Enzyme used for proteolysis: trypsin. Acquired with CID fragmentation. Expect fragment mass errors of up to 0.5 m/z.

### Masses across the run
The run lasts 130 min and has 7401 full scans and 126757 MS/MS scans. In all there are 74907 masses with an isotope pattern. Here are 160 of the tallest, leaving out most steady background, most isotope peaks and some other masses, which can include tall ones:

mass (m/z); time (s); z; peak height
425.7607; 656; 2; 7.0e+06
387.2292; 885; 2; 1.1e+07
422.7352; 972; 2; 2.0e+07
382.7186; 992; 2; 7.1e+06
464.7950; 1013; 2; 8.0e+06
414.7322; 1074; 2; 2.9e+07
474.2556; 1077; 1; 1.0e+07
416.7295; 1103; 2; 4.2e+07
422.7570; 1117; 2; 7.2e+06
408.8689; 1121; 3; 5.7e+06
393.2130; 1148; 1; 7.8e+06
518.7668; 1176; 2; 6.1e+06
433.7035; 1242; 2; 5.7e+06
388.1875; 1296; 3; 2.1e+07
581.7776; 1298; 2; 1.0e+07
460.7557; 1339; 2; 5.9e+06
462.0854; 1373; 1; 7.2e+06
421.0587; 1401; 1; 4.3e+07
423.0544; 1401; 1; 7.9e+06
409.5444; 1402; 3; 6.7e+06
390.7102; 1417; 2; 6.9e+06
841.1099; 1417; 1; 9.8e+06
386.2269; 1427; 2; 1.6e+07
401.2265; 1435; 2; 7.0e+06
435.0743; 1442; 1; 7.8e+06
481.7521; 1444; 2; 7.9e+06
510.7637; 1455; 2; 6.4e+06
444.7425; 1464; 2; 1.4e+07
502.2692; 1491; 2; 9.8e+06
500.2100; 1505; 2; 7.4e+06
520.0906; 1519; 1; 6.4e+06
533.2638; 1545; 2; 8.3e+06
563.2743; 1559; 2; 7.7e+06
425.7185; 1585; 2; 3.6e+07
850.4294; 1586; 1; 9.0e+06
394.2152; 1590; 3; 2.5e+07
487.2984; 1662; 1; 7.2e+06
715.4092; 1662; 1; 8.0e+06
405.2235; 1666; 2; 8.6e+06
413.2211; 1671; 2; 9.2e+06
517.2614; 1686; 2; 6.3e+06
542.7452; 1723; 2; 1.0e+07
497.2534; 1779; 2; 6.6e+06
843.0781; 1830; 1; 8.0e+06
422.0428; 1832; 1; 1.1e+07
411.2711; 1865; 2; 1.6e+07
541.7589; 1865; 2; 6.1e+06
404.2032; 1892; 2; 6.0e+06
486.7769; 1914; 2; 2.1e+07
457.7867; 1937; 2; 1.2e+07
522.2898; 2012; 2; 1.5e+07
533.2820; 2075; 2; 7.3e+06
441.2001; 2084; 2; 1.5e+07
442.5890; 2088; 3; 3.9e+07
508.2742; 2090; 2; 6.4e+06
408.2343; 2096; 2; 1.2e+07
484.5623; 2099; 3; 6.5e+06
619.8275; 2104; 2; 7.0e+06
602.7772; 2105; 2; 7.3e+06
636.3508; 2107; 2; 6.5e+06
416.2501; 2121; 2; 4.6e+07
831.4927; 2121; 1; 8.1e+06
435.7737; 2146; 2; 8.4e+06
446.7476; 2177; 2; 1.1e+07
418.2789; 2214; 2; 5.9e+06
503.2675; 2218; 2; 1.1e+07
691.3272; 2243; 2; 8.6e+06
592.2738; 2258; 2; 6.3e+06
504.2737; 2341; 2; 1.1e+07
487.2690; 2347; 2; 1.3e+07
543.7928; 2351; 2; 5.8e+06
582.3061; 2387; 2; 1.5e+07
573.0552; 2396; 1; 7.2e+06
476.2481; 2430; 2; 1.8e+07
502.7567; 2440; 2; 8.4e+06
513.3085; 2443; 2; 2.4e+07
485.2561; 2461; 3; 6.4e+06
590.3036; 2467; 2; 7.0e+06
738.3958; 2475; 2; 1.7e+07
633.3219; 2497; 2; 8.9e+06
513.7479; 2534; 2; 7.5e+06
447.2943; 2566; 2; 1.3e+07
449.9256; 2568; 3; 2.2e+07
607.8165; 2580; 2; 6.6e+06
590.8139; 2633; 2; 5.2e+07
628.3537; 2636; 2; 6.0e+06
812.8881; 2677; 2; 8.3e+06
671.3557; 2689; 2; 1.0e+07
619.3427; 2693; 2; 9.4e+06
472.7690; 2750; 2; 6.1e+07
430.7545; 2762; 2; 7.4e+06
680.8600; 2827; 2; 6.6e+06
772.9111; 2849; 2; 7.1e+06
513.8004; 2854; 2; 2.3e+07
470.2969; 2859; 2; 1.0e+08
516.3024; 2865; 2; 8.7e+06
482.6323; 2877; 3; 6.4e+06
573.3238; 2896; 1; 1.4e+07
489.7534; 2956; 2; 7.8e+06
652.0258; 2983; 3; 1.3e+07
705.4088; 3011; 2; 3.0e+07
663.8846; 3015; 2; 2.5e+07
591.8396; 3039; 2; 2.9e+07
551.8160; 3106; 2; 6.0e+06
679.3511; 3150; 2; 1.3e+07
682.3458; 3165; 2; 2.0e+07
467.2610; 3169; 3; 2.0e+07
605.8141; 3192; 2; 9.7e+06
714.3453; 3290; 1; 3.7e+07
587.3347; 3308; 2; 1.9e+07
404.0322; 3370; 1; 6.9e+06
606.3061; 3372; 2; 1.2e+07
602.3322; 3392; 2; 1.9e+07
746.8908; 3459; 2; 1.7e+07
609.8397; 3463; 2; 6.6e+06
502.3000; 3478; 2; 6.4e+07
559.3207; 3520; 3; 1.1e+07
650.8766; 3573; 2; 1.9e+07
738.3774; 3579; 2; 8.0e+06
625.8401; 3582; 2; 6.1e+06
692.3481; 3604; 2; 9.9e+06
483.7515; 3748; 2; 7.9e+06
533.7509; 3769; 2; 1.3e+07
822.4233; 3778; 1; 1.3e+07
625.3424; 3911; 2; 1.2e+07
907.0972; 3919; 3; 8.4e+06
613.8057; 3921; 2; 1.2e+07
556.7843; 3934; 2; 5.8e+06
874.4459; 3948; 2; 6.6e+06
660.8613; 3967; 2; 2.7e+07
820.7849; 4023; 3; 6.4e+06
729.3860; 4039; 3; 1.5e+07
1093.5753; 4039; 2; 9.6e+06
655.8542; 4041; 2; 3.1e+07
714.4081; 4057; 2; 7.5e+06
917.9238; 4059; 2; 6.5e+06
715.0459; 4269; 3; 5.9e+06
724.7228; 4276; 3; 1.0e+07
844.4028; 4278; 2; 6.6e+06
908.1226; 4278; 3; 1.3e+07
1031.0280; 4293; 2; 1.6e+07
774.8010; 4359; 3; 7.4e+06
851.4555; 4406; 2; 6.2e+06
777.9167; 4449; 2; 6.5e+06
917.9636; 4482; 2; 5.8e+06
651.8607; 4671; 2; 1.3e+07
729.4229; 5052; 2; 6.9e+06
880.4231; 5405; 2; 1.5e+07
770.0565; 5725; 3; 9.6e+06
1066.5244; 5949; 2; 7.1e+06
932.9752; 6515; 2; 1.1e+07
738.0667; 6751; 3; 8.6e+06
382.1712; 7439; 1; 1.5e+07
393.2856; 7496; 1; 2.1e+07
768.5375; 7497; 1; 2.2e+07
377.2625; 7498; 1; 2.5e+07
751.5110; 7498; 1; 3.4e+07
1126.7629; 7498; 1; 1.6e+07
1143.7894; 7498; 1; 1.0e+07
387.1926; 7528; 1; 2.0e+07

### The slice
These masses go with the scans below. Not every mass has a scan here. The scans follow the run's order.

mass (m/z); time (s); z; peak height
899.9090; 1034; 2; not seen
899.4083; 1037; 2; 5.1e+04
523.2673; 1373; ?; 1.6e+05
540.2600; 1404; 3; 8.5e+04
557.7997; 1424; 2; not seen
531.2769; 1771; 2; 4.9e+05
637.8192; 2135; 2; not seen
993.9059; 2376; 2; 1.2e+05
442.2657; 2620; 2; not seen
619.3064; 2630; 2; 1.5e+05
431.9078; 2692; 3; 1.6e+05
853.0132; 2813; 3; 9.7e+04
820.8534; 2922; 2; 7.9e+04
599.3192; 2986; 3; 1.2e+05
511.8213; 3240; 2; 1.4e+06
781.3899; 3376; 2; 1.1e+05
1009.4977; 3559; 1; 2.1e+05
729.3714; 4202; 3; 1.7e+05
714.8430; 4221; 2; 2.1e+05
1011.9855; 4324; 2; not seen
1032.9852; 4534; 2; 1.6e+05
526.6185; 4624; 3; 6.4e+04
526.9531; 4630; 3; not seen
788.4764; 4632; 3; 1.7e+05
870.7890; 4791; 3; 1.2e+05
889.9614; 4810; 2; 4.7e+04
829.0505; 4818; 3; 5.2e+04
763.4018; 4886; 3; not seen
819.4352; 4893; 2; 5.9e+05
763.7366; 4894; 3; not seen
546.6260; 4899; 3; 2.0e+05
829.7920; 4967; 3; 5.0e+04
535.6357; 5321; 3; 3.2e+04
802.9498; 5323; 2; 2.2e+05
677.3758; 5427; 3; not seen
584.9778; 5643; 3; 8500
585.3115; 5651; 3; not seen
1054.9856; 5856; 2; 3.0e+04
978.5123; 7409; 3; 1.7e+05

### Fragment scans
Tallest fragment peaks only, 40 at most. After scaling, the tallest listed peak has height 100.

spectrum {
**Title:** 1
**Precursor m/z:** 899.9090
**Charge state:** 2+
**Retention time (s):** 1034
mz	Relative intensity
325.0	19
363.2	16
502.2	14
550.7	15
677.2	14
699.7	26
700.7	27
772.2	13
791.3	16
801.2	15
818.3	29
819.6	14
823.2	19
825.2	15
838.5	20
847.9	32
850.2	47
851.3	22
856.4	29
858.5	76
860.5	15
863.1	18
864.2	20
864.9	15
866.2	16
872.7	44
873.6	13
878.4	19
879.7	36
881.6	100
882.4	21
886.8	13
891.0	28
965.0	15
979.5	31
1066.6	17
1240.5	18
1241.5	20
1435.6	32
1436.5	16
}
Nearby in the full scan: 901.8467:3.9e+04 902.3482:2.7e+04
Candidate sequences:
1. ASAQAESSSTSNTAAASEK selected as M+1, 0.90
Marked peaks:
363.2 → y3
791.3 → y8
801.2 → b9-H2O
864.2 → y18++
878.4 → y9
979.5 → y10
1066.6 → y11
1240.5 → y13
1435.6 → b16
1436.5 → b16 iso1

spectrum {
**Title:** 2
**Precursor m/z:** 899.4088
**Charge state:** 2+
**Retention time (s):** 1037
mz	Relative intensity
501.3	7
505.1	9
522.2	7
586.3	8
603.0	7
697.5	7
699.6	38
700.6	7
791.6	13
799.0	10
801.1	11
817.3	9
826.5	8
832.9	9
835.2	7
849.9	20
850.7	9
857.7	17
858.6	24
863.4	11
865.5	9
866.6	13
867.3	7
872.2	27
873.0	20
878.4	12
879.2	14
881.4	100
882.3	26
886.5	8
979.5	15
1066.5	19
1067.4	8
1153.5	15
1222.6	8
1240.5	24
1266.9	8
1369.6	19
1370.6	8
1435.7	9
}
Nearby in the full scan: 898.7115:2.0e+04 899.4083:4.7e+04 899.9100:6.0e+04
Candidate sequences:
1. ASAQAESSSTSNTAAASEK, 0.99
Marked peaks:
505.1 → y5
878.4 → y9
979.5 → y10
1066.5 → y11
1067.4 → y11 iso1
1153.5 → y12
1222.6 → b13
1240.5 → y13
1369.6 → y14
1370.6 → y14 iso1
1435.7 → b16

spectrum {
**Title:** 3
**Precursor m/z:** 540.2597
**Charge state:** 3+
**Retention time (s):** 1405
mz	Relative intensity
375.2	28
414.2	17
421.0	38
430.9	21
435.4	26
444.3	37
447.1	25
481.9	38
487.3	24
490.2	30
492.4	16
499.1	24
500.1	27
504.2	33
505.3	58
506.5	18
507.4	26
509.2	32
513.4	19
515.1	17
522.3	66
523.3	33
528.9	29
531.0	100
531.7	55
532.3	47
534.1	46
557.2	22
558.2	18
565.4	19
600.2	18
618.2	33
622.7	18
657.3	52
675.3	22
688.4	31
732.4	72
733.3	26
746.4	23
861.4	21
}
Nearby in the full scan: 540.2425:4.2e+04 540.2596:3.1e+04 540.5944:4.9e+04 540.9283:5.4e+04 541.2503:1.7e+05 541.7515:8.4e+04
Candidate sequences:
1. DKEGQVTEGGQDSIR, 0.99
Marked peaks:
375.2 → y3
435.4 → b8-H2O++
444.3 → b8++
481.9 → y9++
490.2 → y4
492.4 → b10-H2O++
531.7 → y10++
565.4 → b11++
618.2 → y5
622.7 → b12++
657.3 → b6
675.3 → y6
688.4 → y13++
732.4 → y7
733.3 → y7 iso1
861.4 → y8

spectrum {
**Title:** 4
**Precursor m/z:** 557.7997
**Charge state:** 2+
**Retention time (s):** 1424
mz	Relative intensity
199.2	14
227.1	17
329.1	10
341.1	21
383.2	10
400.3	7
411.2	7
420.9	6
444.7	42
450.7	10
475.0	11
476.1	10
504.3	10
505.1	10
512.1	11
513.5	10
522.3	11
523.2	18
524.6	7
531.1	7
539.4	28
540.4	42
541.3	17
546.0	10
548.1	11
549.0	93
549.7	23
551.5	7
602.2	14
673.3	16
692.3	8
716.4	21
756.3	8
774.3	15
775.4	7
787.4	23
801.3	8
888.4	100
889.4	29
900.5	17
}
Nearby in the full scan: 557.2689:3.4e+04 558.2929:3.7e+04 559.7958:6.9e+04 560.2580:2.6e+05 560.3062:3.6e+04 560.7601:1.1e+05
Candidate sequences:
1. IISQAC(+57.02)TPPK, 0.99
Marked peaks:
199.2 → a2
227.1 → b2
341.1 → y3
444.7 → y8++
549.0 → parent-H2O++
602.2 → y5
673.3 → y6 or b6
756.3 → b7-H2O
774.3 → b7
775.4 → b7 iso1
801.3 → y7
888.4 → y8
889.4 → y8 iso1

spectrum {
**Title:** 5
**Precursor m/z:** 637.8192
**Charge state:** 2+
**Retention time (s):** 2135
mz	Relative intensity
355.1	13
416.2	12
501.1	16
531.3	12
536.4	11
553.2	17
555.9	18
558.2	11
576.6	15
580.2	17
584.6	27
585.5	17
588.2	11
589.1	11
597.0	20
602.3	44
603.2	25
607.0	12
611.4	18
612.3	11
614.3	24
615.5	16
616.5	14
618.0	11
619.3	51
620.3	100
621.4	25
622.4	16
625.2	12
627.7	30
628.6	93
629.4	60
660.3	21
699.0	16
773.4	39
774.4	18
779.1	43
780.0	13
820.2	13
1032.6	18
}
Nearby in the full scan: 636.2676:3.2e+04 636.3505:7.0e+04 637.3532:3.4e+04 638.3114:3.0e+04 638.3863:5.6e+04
Candidate sequences:
1. SDQGLIEDPATK selected as M+1, 0.80
Marked peaks:
416.2 → y4
501.1 → b5
531.3 → y5
536.4 → y10++
614.3 → b6
628.6 → parent-H2O++
660.3 → y6
773.4 → y7
774.4 → y7 iso1

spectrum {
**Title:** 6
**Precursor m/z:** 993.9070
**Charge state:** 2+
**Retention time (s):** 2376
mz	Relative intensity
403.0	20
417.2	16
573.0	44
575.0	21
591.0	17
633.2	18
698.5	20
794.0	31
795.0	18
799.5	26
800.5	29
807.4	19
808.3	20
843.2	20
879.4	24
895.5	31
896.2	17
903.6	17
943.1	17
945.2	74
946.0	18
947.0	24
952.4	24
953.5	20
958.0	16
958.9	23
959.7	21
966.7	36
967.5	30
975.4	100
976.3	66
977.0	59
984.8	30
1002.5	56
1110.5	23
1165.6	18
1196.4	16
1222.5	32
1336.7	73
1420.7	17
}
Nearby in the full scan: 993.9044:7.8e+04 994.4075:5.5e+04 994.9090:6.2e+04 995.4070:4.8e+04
Candidate sequences:
1. GGDGSGGYGGGYGGGGGGGWGGQR, 0.90
Marked peaks:
403.0 → a6
417.2 → y4
633.2 → b8-H2O
807.4 → y19++
879.4 → y21++
945.2 → y11
946.0 → y11 iso1
984.8 → parent-H2O++
1002.5 → y12
1165.6 → y13
1222.5 → y14
1336.7 → y16

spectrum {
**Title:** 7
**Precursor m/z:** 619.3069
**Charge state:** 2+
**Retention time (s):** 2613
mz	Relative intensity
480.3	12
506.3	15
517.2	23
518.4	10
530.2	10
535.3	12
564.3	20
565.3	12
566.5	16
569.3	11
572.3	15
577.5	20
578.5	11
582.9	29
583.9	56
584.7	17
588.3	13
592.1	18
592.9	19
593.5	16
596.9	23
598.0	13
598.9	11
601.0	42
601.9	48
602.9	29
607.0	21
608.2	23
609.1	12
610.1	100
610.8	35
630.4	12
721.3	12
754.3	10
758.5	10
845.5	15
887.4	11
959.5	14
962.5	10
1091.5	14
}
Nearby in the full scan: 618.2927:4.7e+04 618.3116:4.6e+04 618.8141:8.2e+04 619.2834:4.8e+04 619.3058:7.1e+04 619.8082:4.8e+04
Candidate sequences:
1. DYNSQIEQLK, 0.99
Marked peaks:
480.3 → y8++ or b4
517.2 → y4
518.4 → y4 iso1
608.2 → b5
609.1 → b5 iso1
610.1 → parent-H2O++
630.4 → y5
721.3 → b6
758.5 → y6
845.5 → y7
959.5 → y8
1091.5 → b9

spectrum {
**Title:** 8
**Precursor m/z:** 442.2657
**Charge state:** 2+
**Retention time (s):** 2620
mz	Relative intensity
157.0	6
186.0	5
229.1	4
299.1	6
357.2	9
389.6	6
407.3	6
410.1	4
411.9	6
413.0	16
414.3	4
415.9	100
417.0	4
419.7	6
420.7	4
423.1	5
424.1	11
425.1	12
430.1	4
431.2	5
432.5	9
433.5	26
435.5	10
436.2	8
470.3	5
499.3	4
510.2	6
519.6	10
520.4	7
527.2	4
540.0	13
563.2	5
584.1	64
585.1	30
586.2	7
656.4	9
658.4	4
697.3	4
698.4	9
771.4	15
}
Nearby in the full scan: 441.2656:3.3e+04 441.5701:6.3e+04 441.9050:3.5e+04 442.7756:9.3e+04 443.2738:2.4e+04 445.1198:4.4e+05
Candidate sequences:
1. QGLEVIPK, 0.50
Marked peaks:
186.0 → b2
299.1 → b3
357.2 → y3
410.1 → b4-H2O
433.5 → parent-H2O++
499.3 → a5
510.2 → b5-NH3
527.2 → b5
698.4 → y6

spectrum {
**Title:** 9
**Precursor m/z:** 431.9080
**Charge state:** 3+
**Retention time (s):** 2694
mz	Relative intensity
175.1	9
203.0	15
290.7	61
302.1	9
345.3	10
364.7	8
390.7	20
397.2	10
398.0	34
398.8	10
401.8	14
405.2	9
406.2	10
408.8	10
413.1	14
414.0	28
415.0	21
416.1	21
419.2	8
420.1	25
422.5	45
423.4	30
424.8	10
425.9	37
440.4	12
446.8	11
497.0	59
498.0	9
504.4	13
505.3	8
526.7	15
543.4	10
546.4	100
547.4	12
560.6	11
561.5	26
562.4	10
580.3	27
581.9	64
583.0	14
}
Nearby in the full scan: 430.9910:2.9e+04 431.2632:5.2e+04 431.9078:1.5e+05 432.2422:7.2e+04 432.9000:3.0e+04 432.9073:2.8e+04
Candidate sequences:
1. MAVLVSLPGGGHR, 0.99
Marked peaks:
175.1 → y1
203.0 → b2
290.7 → y6++
302.1 → b3
390.7 → y8++
397.2 → b4-H2O or b8-H2O++
406.2 → b8++
440.4 → y9++
497.0 → y10++
546.4 → y11++
580.3 → y6
581.9 → y12++

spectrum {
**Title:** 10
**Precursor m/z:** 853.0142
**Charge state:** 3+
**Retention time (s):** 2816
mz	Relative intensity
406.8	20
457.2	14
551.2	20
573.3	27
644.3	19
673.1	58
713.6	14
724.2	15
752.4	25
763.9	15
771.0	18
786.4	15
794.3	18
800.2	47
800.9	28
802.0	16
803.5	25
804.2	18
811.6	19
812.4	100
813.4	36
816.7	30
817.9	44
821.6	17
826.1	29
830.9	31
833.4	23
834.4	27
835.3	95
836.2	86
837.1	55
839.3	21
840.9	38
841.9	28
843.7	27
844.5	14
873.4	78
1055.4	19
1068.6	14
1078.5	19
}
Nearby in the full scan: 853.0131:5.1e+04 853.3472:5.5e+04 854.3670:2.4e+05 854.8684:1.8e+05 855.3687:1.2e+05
Candidate sequences:
1. MYQGAGADMEGGMDDDTPAASGGAGPK, 0.90
Marked peaks:
406.8 → y10++
457.2 → y11++
551.2 → b5
573.3 → y7
644.3 → y8
724.2 → y16++
752.4 → y17++
794.3 → b8
812.4 → y10
813.4 → y10 iso1
816.7 → y18++
873.4 → b17++

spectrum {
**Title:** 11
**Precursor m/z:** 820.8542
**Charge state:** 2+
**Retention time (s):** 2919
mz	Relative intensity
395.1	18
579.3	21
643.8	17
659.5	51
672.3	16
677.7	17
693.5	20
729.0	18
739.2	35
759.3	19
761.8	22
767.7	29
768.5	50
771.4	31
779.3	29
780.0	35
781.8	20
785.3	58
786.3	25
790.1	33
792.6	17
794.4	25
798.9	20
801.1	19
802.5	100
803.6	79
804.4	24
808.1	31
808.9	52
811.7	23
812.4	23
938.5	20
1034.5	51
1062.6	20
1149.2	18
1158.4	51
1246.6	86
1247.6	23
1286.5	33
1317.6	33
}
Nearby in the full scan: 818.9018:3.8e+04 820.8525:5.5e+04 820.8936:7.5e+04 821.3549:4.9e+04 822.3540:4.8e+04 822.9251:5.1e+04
Candidate sequences:
1. YC(+57.02)APDPEGDLGAGYR, 0.98
Marked peaks:
395.1 → b3 or y3
579.3 → a5
659.5 → y13++
739.2 → y14++
811.7 → parent-H2O++
1034.5 → y10
1246.6 → y12
1247.6 → y12 iso1
1317.6 → y13

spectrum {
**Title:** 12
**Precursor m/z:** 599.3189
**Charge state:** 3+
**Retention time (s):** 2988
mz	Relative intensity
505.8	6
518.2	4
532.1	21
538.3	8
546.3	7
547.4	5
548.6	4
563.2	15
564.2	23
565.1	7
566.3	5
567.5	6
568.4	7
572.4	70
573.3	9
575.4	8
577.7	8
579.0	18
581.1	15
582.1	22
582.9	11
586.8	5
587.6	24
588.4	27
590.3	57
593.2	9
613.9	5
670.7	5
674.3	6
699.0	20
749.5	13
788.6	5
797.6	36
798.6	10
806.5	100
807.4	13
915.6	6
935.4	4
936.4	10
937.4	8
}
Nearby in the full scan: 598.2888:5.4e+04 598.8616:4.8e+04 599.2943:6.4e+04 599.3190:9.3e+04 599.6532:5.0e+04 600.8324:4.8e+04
Candidate sequences:
1. AINTGLVHPSINQFER, 0.90
Marked peaks:
564.2 → y9++
613.9 → y10++
699.0 → y12++
749.5 → y13++
797.6 → y14-H2O++

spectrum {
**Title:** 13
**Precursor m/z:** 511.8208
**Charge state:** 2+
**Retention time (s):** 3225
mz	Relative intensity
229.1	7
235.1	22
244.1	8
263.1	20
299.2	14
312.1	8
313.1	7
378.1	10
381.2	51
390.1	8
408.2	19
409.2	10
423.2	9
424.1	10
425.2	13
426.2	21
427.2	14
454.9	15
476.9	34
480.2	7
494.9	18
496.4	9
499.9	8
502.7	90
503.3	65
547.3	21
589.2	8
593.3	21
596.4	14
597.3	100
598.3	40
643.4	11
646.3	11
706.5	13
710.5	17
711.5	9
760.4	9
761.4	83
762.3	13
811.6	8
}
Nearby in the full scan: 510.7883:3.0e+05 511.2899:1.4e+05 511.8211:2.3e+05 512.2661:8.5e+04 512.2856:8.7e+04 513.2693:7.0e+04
Candidate sequences:
1. NPTLPVLIR, 0.99
Marked peaks:
299.2 → y5++
408.2 → b4-H2O
426.2 → b4
454.9 → y8++
502.7 → parent-H2O++
597.3 → y5
598.3 → y5 iso1
710.5 → y6
711.5 → y6 iso1
811.6 → y7

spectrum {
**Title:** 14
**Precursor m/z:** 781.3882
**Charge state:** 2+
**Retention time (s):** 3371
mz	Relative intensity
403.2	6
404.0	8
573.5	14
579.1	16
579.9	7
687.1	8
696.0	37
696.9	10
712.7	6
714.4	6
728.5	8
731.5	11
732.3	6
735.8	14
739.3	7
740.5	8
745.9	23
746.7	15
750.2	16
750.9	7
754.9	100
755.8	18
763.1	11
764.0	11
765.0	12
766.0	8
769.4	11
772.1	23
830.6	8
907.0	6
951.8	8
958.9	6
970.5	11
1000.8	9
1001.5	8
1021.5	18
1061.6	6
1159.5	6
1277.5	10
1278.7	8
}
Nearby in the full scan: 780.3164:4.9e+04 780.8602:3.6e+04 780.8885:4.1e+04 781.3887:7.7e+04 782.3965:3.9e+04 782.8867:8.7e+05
Candidate sequences:
1. VAIGC(+57.02)DDGTVGLLDR selected as M+1, 0.80
Marked peaks:
403.2 → y3
573.5 → y5
687.1 → y13-H2O++
696.0 → y13++
731.5 → b7
732.3 → b7 iso1
772.1 → parent-H2O++
830.6 → y8
970.5 → b10-H2O
1277.5 → y12
1278.7 → y12 iso1

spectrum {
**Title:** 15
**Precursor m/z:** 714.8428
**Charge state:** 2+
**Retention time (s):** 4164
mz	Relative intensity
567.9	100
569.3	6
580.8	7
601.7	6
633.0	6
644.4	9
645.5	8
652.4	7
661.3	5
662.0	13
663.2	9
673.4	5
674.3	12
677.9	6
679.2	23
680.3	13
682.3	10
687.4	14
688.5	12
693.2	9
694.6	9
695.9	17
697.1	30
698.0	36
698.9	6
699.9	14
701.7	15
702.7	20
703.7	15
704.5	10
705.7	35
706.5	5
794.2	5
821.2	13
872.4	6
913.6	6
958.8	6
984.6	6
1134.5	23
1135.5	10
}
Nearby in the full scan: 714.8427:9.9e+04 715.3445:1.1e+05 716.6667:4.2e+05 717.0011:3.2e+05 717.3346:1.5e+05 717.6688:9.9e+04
Candidate sequences:
1. FFPSEFGLDVDR, 0.90
Marked peaks:
567.9 → y10++
674.3 → y6
705.7 → parent-H2O++
794.2 → b7-H2O
821.2 → y7
1134.5 → y10
1135.5 → y10 iso1

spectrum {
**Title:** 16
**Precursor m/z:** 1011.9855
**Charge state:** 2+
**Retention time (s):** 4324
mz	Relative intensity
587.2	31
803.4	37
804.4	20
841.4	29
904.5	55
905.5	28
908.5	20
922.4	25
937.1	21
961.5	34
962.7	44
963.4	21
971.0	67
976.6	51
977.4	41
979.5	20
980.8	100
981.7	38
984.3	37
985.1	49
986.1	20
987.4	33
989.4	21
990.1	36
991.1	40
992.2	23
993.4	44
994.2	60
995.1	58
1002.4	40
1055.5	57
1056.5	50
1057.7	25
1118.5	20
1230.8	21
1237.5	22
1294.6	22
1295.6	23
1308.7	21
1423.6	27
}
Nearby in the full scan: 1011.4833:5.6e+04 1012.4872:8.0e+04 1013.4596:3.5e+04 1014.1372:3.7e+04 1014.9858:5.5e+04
Candidate sequences:
1. LIDWAEGGYLTTDSPMPR selected as M+1, 0.90
Marked peaks:
587.2 → y5
803.4 → y7
804.4 → y7 iso1
841.4 → y15++
904.5 → y8
905.5 → y8 iso1
987.4 → b9-H2O
1002.4 → parent-H2O++
1118.5 → b10
1237.5 → y11
1294.6 → y12
1423.6 → y13

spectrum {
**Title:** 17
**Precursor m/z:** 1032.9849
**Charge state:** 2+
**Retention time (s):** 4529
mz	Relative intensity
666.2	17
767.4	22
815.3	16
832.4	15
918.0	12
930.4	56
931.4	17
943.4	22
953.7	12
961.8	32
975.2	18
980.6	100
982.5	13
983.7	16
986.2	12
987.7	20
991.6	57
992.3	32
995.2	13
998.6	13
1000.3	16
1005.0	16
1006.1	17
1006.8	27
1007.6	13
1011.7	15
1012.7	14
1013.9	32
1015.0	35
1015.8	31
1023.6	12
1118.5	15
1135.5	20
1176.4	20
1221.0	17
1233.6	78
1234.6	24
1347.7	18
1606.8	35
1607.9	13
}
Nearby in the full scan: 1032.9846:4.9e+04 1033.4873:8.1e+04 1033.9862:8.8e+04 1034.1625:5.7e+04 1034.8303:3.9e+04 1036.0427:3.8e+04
Candidate sequences:
1. TENNPYLGFVYTSFQER, 0.99
Marked peaks:
666.2 → y5
767.4 → y6
815.3 → b7-NH3
832.4 → b7
918.0 → y15++
930.4 → y7
931.4 → y7 iso1
982.5 → y16++
1118.5 → b10-NH3
1135.5 → b10
1233.6 → y10
1234.6 → y10 iso1
1606.8 → y13
1607.9 → y13 iso1

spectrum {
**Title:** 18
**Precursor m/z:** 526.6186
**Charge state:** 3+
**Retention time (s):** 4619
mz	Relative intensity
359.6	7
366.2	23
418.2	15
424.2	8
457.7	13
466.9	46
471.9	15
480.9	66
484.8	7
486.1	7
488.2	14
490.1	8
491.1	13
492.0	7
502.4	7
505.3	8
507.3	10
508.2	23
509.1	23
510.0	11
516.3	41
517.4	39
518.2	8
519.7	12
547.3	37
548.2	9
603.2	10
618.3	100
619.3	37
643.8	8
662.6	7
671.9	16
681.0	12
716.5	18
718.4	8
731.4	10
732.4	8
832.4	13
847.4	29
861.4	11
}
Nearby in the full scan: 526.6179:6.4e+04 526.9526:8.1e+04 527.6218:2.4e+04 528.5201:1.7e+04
Candidate sequences:
1. FKDLVDEIAESLAK, 0.99
Marked peaks:
359.6 → b6++
366.2 → y7++
418.2 → y4
424.2 → b7++
480.9 → b8++
488.2 → y9++
507.3 → b9-H2O++
516.3 → b9++
547.3 → y5
548.2 → y5 iso1
603.2 → b5
618.3 → y6
619.3 → y6 iso1
671.9 → b12-H2O++
681.0 → b12++
716.5 → b13++
718.4 → b6
731.4 → y7
847.4 → b7

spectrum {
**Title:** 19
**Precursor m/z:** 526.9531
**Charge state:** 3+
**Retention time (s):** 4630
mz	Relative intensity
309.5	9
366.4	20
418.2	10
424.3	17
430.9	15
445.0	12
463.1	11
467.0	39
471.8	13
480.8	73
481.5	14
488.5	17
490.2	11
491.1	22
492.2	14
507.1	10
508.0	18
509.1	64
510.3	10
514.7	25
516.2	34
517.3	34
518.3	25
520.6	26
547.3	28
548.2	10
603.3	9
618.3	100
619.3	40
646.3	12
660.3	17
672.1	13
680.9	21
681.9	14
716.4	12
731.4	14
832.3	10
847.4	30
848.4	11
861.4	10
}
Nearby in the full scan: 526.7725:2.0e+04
Candidate sequences:
1. FKDLVDEIAESLAK selected as M+1, 0.99
Marked peaks:
366.4 → y7++
418.2 → y4
424.3 → b7++
430.9 → y8++
480.8 → b8++
488.5 → y9++
516.2 → b9++
520.6 → parent-H2O+++
547.3 → y5
548.2 → y5 iso1
603.3 → b5
618.3 → y6
619.3 → y6 iso1
672.1 → b12-H2O++
680.9 → b12++
731.4 → y7
847.4 → b7
848.4 → b7 iso1

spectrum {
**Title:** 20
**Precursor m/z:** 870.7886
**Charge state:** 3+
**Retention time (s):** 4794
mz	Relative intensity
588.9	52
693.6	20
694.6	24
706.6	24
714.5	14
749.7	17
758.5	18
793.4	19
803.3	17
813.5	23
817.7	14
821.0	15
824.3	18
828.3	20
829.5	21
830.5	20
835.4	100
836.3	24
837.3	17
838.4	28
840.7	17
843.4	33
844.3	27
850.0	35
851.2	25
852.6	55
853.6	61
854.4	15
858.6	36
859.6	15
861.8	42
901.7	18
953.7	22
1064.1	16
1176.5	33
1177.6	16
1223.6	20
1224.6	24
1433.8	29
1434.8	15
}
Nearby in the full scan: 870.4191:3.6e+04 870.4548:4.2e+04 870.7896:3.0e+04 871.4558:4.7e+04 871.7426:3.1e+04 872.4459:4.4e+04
Candidate sequences:
1. LQQLPC(+57.02)QILEPIPLGEGTGVGMMK selected as M+1, 0.60
Marked peaks:
588.9 → y12++
758.5 → y15++
813.5 → b14-H2O++
1064.1 → y20++
1176.5 → y12
1177.6 → y12 iso1
1223.6 → b10
1433.8 → b12
1434.8 → b12 iso1

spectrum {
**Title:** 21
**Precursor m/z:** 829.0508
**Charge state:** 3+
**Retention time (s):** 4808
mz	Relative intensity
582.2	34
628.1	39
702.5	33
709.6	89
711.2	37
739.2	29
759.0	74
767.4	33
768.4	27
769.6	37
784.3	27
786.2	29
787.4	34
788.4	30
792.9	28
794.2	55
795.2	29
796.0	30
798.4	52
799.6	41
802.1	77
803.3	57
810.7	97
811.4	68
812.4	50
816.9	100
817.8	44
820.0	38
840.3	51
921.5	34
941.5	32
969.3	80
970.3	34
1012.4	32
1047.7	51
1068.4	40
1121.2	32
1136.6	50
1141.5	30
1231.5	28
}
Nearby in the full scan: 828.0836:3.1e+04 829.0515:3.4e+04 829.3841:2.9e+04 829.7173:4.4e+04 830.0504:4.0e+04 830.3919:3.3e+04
Candidate sequences:
1. NVSAVNEALNELYVEEEDYER, 0.99
Marked peaks:
582.2 → y4
628.1 → b12++
709.6 → b13++
711.2 → y5
759.0 → b14++
794.2 → y12++
840.3 → y6
969.3 → y7
970.3 → y7 iso1
1012.4 → b10
1068.4 → y8
1136.6 → y19++
1141.5 → b11
1231.5 → y9

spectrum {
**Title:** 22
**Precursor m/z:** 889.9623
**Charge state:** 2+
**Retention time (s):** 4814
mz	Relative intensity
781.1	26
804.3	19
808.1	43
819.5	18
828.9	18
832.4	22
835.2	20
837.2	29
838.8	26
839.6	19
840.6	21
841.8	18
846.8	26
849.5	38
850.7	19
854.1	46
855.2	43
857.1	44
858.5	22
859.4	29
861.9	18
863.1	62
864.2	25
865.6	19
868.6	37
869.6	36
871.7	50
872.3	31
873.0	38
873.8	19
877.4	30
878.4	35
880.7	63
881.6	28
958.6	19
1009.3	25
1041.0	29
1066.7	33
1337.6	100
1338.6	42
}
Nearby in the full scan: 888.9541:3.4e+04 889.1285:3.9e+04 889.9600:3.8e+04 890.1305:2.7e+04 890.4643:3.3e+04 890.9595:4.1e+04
Candidate sequences:
1. INLTPVALMEATC(+57.02)FAK, 0.60
Marked peaks:
880.7 → parent-H2O++
1337.6 → y12
1338.6 → y12 iso1

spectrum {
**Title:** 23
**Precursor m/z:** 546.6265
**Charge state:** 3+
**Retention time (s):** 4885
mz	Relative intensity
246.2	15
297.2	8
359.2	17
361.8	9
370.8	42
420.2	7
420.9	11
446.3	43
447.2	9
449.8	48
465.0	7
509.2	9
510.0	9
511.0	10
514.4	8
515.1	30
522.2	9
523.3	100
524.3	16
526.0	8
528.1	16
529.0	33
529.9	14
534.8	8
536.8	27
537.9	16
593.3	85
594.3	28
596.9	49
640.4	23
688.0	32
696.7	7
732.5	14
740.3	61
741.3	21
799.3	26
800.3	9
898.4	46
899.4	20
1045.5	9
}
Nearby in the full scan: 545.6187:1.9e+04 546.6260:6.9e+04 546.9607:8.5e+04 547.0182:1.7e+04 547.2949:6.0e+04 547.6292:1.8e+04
Candidate sequences:
1. TNLNVEQVFFSIAR, 0.90
Marked peaks:
246.2 → y2
297.2 → y5++
359.2 → y3
370.8 → y6++
420.2 → y7++
446.3 → y4
447.2 → y4 iso1
449.8 → b8++
514.4 → b9-H2O++
523.3 → b9++
593.3 → y5
594.3 → y5 iso1
596.9 → b10++
640.4 → b11++
688.0 → b12-H2O++
696.7 → b12++
732.5 → b13++
740.3 → y6
741.3 → y6 iso1
799.3 → b7
800.3 → b7 iso1
898.4 → b8
899.4 → b8 iso1
1045.5 → b9

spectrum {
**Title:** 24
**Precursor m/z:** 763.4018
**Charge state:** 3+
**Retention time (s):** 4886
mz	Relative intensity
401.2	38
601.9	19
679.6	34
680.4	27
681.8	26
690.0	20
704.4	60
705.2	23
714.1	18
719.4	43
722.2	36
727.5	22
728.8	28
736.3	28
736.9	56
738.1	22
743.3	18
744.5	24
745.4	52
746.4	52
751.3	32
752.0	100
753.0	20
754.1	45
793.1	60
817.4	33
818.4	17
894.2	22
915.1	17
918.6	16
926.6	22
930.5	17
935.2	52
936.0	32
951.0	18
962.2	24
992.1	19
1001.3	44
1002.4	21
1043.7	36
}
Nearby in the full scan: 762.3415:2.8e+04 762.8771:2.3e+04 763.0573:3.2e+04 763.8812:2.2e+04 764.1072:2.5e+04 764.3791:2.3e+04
Candidate sequences:
1. MAYSPTSSHVIIAILEDATIR, 0.90
Marked peaks:
679.6 → b13++
704.4 → y6
705.2 → y6 iso1
727.5 → b14-H2O++
736.3 → b14++
793.1 → b15++
817.4 → y7
818.4 → y7 iso1
915.1 → b17++
918.6 → y17++
930.5 → y8
962.2 → b9 or y18++
992.1 → b19-H2O++
1001.3 → b19++ or y9
1043.7 → y19++

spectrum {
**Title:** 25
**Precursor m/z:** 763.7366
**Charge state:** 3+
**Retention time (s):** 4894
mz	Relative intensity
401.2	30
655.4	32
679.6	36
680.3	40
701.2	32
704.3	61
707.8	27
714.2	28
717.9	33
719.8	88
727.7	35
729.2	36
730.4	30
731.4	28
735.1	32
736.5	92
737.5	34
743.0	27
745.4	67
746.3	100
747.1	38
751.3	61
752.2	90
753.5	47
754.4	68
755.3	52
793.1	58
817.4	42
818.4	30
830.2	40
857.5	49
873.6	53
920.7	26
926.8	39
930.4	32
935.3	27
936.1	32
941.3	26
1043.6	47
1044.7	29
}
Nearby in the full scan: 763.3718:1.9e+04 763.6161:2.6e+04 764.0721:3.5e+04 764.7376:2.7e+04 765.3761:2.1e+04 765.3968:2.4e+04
Candidate sequences:
1. MAYSPTSSHVIIAILEDATIR selected as M+1, 0.70
Marked peaks:
680.3 → b13++
704.3 → y6
736.5 → b14++
793.1 → b15++
817.4 → y7
857.5 → b16++
930.4 → y8
1043.6 → y19++

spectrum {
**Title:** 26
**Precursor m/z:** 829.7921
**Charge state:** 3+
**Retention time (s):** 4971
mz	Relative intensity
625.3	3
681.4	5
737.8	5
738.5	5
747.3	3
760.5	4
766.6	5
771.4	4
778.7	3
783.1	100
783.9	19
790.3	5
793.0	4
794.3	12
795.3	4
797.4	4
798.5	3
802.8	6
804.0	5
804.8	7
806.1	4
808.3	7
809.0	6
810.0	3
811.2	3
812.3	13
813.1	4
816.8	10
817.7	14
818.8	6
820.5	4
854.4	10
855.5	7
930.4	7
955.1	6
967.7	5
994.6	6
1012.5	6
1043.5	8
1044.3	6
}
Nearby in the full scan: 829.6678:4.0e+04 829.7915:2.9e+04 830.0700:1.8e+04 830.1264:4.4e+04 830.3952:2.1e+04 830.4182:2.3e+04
Candidate sequences:
1. NVVHQLDIITDLLGTPAPETIAR selected as M+1, 0.75
Marked peaks:
816.8 → b15++
854.4 → y8
855.5 → y8 iso1
1012.5 → y10

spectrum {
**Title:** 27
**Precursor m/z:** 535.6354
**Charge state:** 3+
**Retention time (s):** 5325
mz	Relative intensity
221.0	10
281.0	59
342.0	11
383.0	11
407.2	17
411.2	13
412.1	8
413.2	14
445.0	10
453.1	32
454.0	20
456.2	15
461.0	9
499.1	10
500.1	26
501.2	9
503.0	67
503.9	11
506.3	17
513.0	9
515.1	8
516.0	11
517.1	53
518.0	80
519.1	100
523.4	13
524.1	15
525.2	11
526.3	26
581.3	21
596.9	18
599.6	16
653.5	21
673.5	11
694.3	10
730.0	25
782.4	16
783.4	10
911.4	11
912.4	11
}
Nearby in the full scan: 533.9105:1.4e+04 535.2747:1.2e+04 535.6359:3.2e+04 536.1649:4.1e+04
Candidate sequences:
1. IGEIPAIEEFVFLK, 0.99
Marked peaks:
407.2 → y3
413.2 → b4
456.2 → y7++
506.3 → y4
513.0 → y8++
581.3 → b6
596.9 → y10++
653.5 → y5 or y11++
673.5 → b12++
694.3 → b7
730.0 → b13++
782.4 → y6
783.4 → y6 iso1
911.4 → y7

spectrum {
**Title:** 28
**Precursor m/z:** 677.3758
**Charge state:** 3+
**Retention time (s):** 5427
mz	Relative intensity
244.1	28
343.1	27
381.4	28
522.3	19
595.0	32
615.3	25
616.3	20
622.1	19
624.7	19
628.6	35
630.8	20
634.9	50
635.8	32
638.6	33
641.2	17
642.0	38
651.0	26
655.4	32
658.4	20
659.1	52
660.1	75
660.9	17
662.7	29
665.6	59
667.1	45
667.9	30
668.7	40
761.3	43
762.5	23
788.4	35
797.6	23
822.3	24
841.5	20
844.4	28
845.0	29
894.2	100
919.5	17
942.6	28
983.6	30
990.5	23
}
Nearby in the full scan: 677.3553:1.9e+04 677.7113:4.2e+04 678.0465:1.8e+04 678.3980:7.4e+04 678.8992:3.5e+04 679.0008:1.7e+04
Candidate sequences:
1. ETAYEILVAAAGASGGLIVPK, 0.90
Marked peaks:
244.1 → y2
343.1 → y3
522.3 → b10-H2O++
622.1 → b13-H2O++
630.8 → b13++
662.7 → y15++
665.6 → b14-H2O++ or y7-H2O
788.4 → b17++
841.5 → y9
844.4 → b18++
894.2 → b19++
919.5 → b8
990.5 → b9

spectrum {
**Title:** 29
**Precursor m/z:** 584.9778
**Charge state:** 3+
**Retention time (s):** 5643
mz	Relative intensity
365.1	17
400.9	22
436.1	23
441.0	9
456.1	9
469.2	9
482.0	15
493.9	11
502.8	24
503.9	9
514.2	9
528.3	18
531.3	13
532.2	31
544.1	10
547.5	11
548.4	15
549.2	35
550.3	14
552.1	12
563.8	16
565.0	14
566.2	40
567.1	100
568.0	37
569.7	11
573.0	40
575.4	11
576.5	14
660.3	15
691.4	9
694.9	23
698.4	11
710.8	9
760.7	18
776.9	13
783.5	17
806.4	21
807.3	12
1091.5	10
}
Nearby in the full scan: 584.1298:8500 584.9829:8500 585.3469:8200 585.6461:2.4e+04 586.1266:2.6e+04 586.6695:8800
Candidate sequences:
1. NSLATLLSFGEAIAMSK, 0.90
Marked peaks:
365.1 → y3
400.9 → b8++
436.1 → y4
469.2 → b5-H2O
493.9 → b10-H2O++
502.8 → b10++
531.3 → y5-H2O
532.2 → y5-NH3
549.2 → y5
550.3 → y5 iso1
567.1 → b11++
694.9 → b14++
760.7 → b15++
776.9 → y15++
806.4 → y8
807.3 → y8 iso1

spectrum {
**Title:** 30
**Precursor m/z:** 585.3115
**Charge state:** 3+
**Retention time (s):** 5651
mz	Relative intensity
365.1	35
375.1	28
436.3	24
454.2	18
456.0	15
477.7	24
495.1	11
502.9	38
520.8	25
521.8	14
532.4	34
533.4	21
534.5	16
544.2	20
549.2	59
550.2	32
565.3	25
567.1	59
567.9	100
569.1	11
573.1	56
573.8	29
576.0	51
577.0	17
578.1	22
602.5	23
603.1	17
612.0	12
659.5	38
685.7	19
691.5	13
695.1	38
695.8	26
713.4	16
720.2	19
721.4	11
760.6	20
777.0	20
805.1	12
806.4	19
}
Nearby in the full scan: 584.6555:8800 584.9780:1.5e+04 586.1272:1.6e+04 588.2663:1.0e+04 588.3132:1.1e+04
Candidate sequences:
1. NSLATLLSFGEAIAMSK selected as M+1, 0.99
Marked peaks:
365.1 → y3
436.3 → y4
502.9 → b10++
520.8 → y10++
549.2 → y5
567.1 → b11++
659.5 → b13++
695.1 → b14++
713.4 → b7
720.2 → y14++
760.6 → b15++
806.4 → y8

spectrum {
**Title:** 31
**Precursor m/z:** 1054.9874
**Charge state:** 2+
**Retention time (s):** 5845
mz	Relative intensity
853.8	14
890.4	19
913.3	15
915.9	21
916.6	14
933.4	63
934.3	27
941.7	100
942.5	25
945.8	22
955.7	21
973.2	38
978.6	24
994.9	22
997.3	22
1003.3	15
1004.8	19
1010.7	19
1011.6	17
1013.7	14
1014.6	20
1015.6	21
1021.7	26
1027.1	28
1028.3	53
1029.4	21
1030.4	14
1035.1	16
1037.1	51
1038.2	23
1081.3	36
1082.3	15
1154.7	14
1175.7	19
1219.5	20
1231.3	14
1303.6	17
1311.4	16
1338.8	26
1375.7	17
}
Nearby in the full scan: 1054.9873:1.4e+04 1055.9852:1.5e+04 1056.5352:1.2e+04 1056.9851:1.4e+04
Candidate sequences:
1. SEILQNLTEFQFSC(+57.02)VMY, 0.45
Marked peaks:
1028.3 → b9
1029.4 → b9 iso1
1081.3 → y8
1082.3 → y8 iso1
1175.7 → b10
1303.6 → b11
1311.4 → y10

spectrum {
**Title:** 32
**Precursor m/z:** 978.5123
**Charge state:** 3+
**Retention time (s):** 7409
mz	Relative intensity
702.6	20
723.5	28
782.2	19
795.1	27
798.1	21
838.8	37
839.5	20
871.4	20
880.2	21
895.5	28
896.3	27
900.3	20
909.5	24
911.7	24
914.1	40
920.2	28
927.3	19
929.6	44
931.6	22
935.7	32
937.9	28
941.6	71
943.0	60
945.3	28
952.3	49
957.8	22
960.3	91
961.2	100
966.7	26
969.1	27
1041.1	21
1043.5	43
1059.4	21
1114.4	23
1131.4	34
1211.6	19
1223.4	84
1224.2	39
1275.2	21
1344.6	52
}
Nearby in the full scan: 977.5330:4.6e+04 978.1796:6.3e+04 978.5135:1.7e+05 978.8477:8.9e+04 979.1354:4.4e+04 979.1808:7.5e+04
Candidate sequences: no peptide assigned

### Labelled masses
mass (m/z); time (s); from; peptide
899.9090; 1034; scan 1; ASAQAESSSTSNTAAASEK selected as M+1
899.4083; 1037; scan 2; ASAQAESSSTSNTAAASEK
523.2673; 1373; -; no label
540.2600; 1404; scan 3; DKEGQVTEGGQDSIR
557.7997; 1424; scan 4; IISQAC(+57.02)TPPK
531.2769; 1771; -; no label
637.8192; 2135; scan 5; SDQGLIEDPATK selected as M+1 (uncertain)
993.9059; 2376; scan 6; GGDGSGGYGGGYGGGGGGGWGGQR
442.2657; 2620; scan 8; QGLEVIPK (uncertain)
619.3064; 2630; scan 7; DYNSQIEQLK
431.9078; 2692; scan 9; MAVLVSLPGGGHR
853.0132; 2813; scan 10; MYQGAGADMEGGMDDDTPAASGGAGPK
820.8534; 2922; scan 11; YC(+57.02)APDPEGDLGAGYR
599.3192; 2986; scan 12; AINTGLVHPSINQFER
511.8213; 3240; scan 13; NPTLPVLIR
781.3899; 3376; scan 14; VAIGC(+57.02)DDGTVGLLDR selected as M+1 (uncertain)
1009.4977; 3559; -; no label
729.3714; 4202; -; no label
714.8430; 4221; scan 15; FFPSEFGLDVDR
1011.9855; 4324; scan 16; LIDWAEGGYLTTDSPMPR selected as M+1
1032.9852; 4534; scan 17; TENNPYLGFVYTSFQER
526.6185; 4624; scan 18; FKDLVDEIAESLAK
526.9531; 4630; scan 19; FKDLVDEIAESLAK selected as M+1
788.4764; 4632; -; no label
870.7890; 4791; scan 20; LQQLPC(+57.02)QILEPIPLGEGTGVGMMK selected as M+1 (uncertain)
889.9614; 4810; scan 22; INLTPVALMEATC(+57.02)FAK (uncertain)
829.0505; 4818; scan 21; NVSAVNEALNELYVEEEDYER
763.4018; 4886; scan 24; MAYSPTSSHVIIAILEDATIR
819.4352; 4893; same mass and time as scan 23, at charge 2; TNLNVEQVFFSIAR
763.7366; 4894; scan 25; MAYSPTSSHVIIAILEDATIR selected as M+1 (uncertain)
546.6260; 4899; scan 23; TNLNVEQVFFSIAR
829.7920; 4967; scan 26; NVVHQLDIITDLLGTPAPETIAR selected as M+1 (uncertain)
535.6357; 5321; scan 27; IGEIPAIEEFVFLK
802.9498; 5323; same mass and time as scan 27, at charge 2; IGEIPAIEEFVFLK
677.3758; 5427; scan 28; ETAYEILVAAAGASGGLIVPK
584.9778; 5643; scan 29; NSLATLLSFGEAIAMSK
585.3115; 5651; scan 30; NSLATLLSFGEAIAMSK selected as M+1
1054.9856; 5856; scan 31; SEILQNLTEFQFSC(+57.02)VMY (only a guess)
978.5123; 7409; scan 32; no label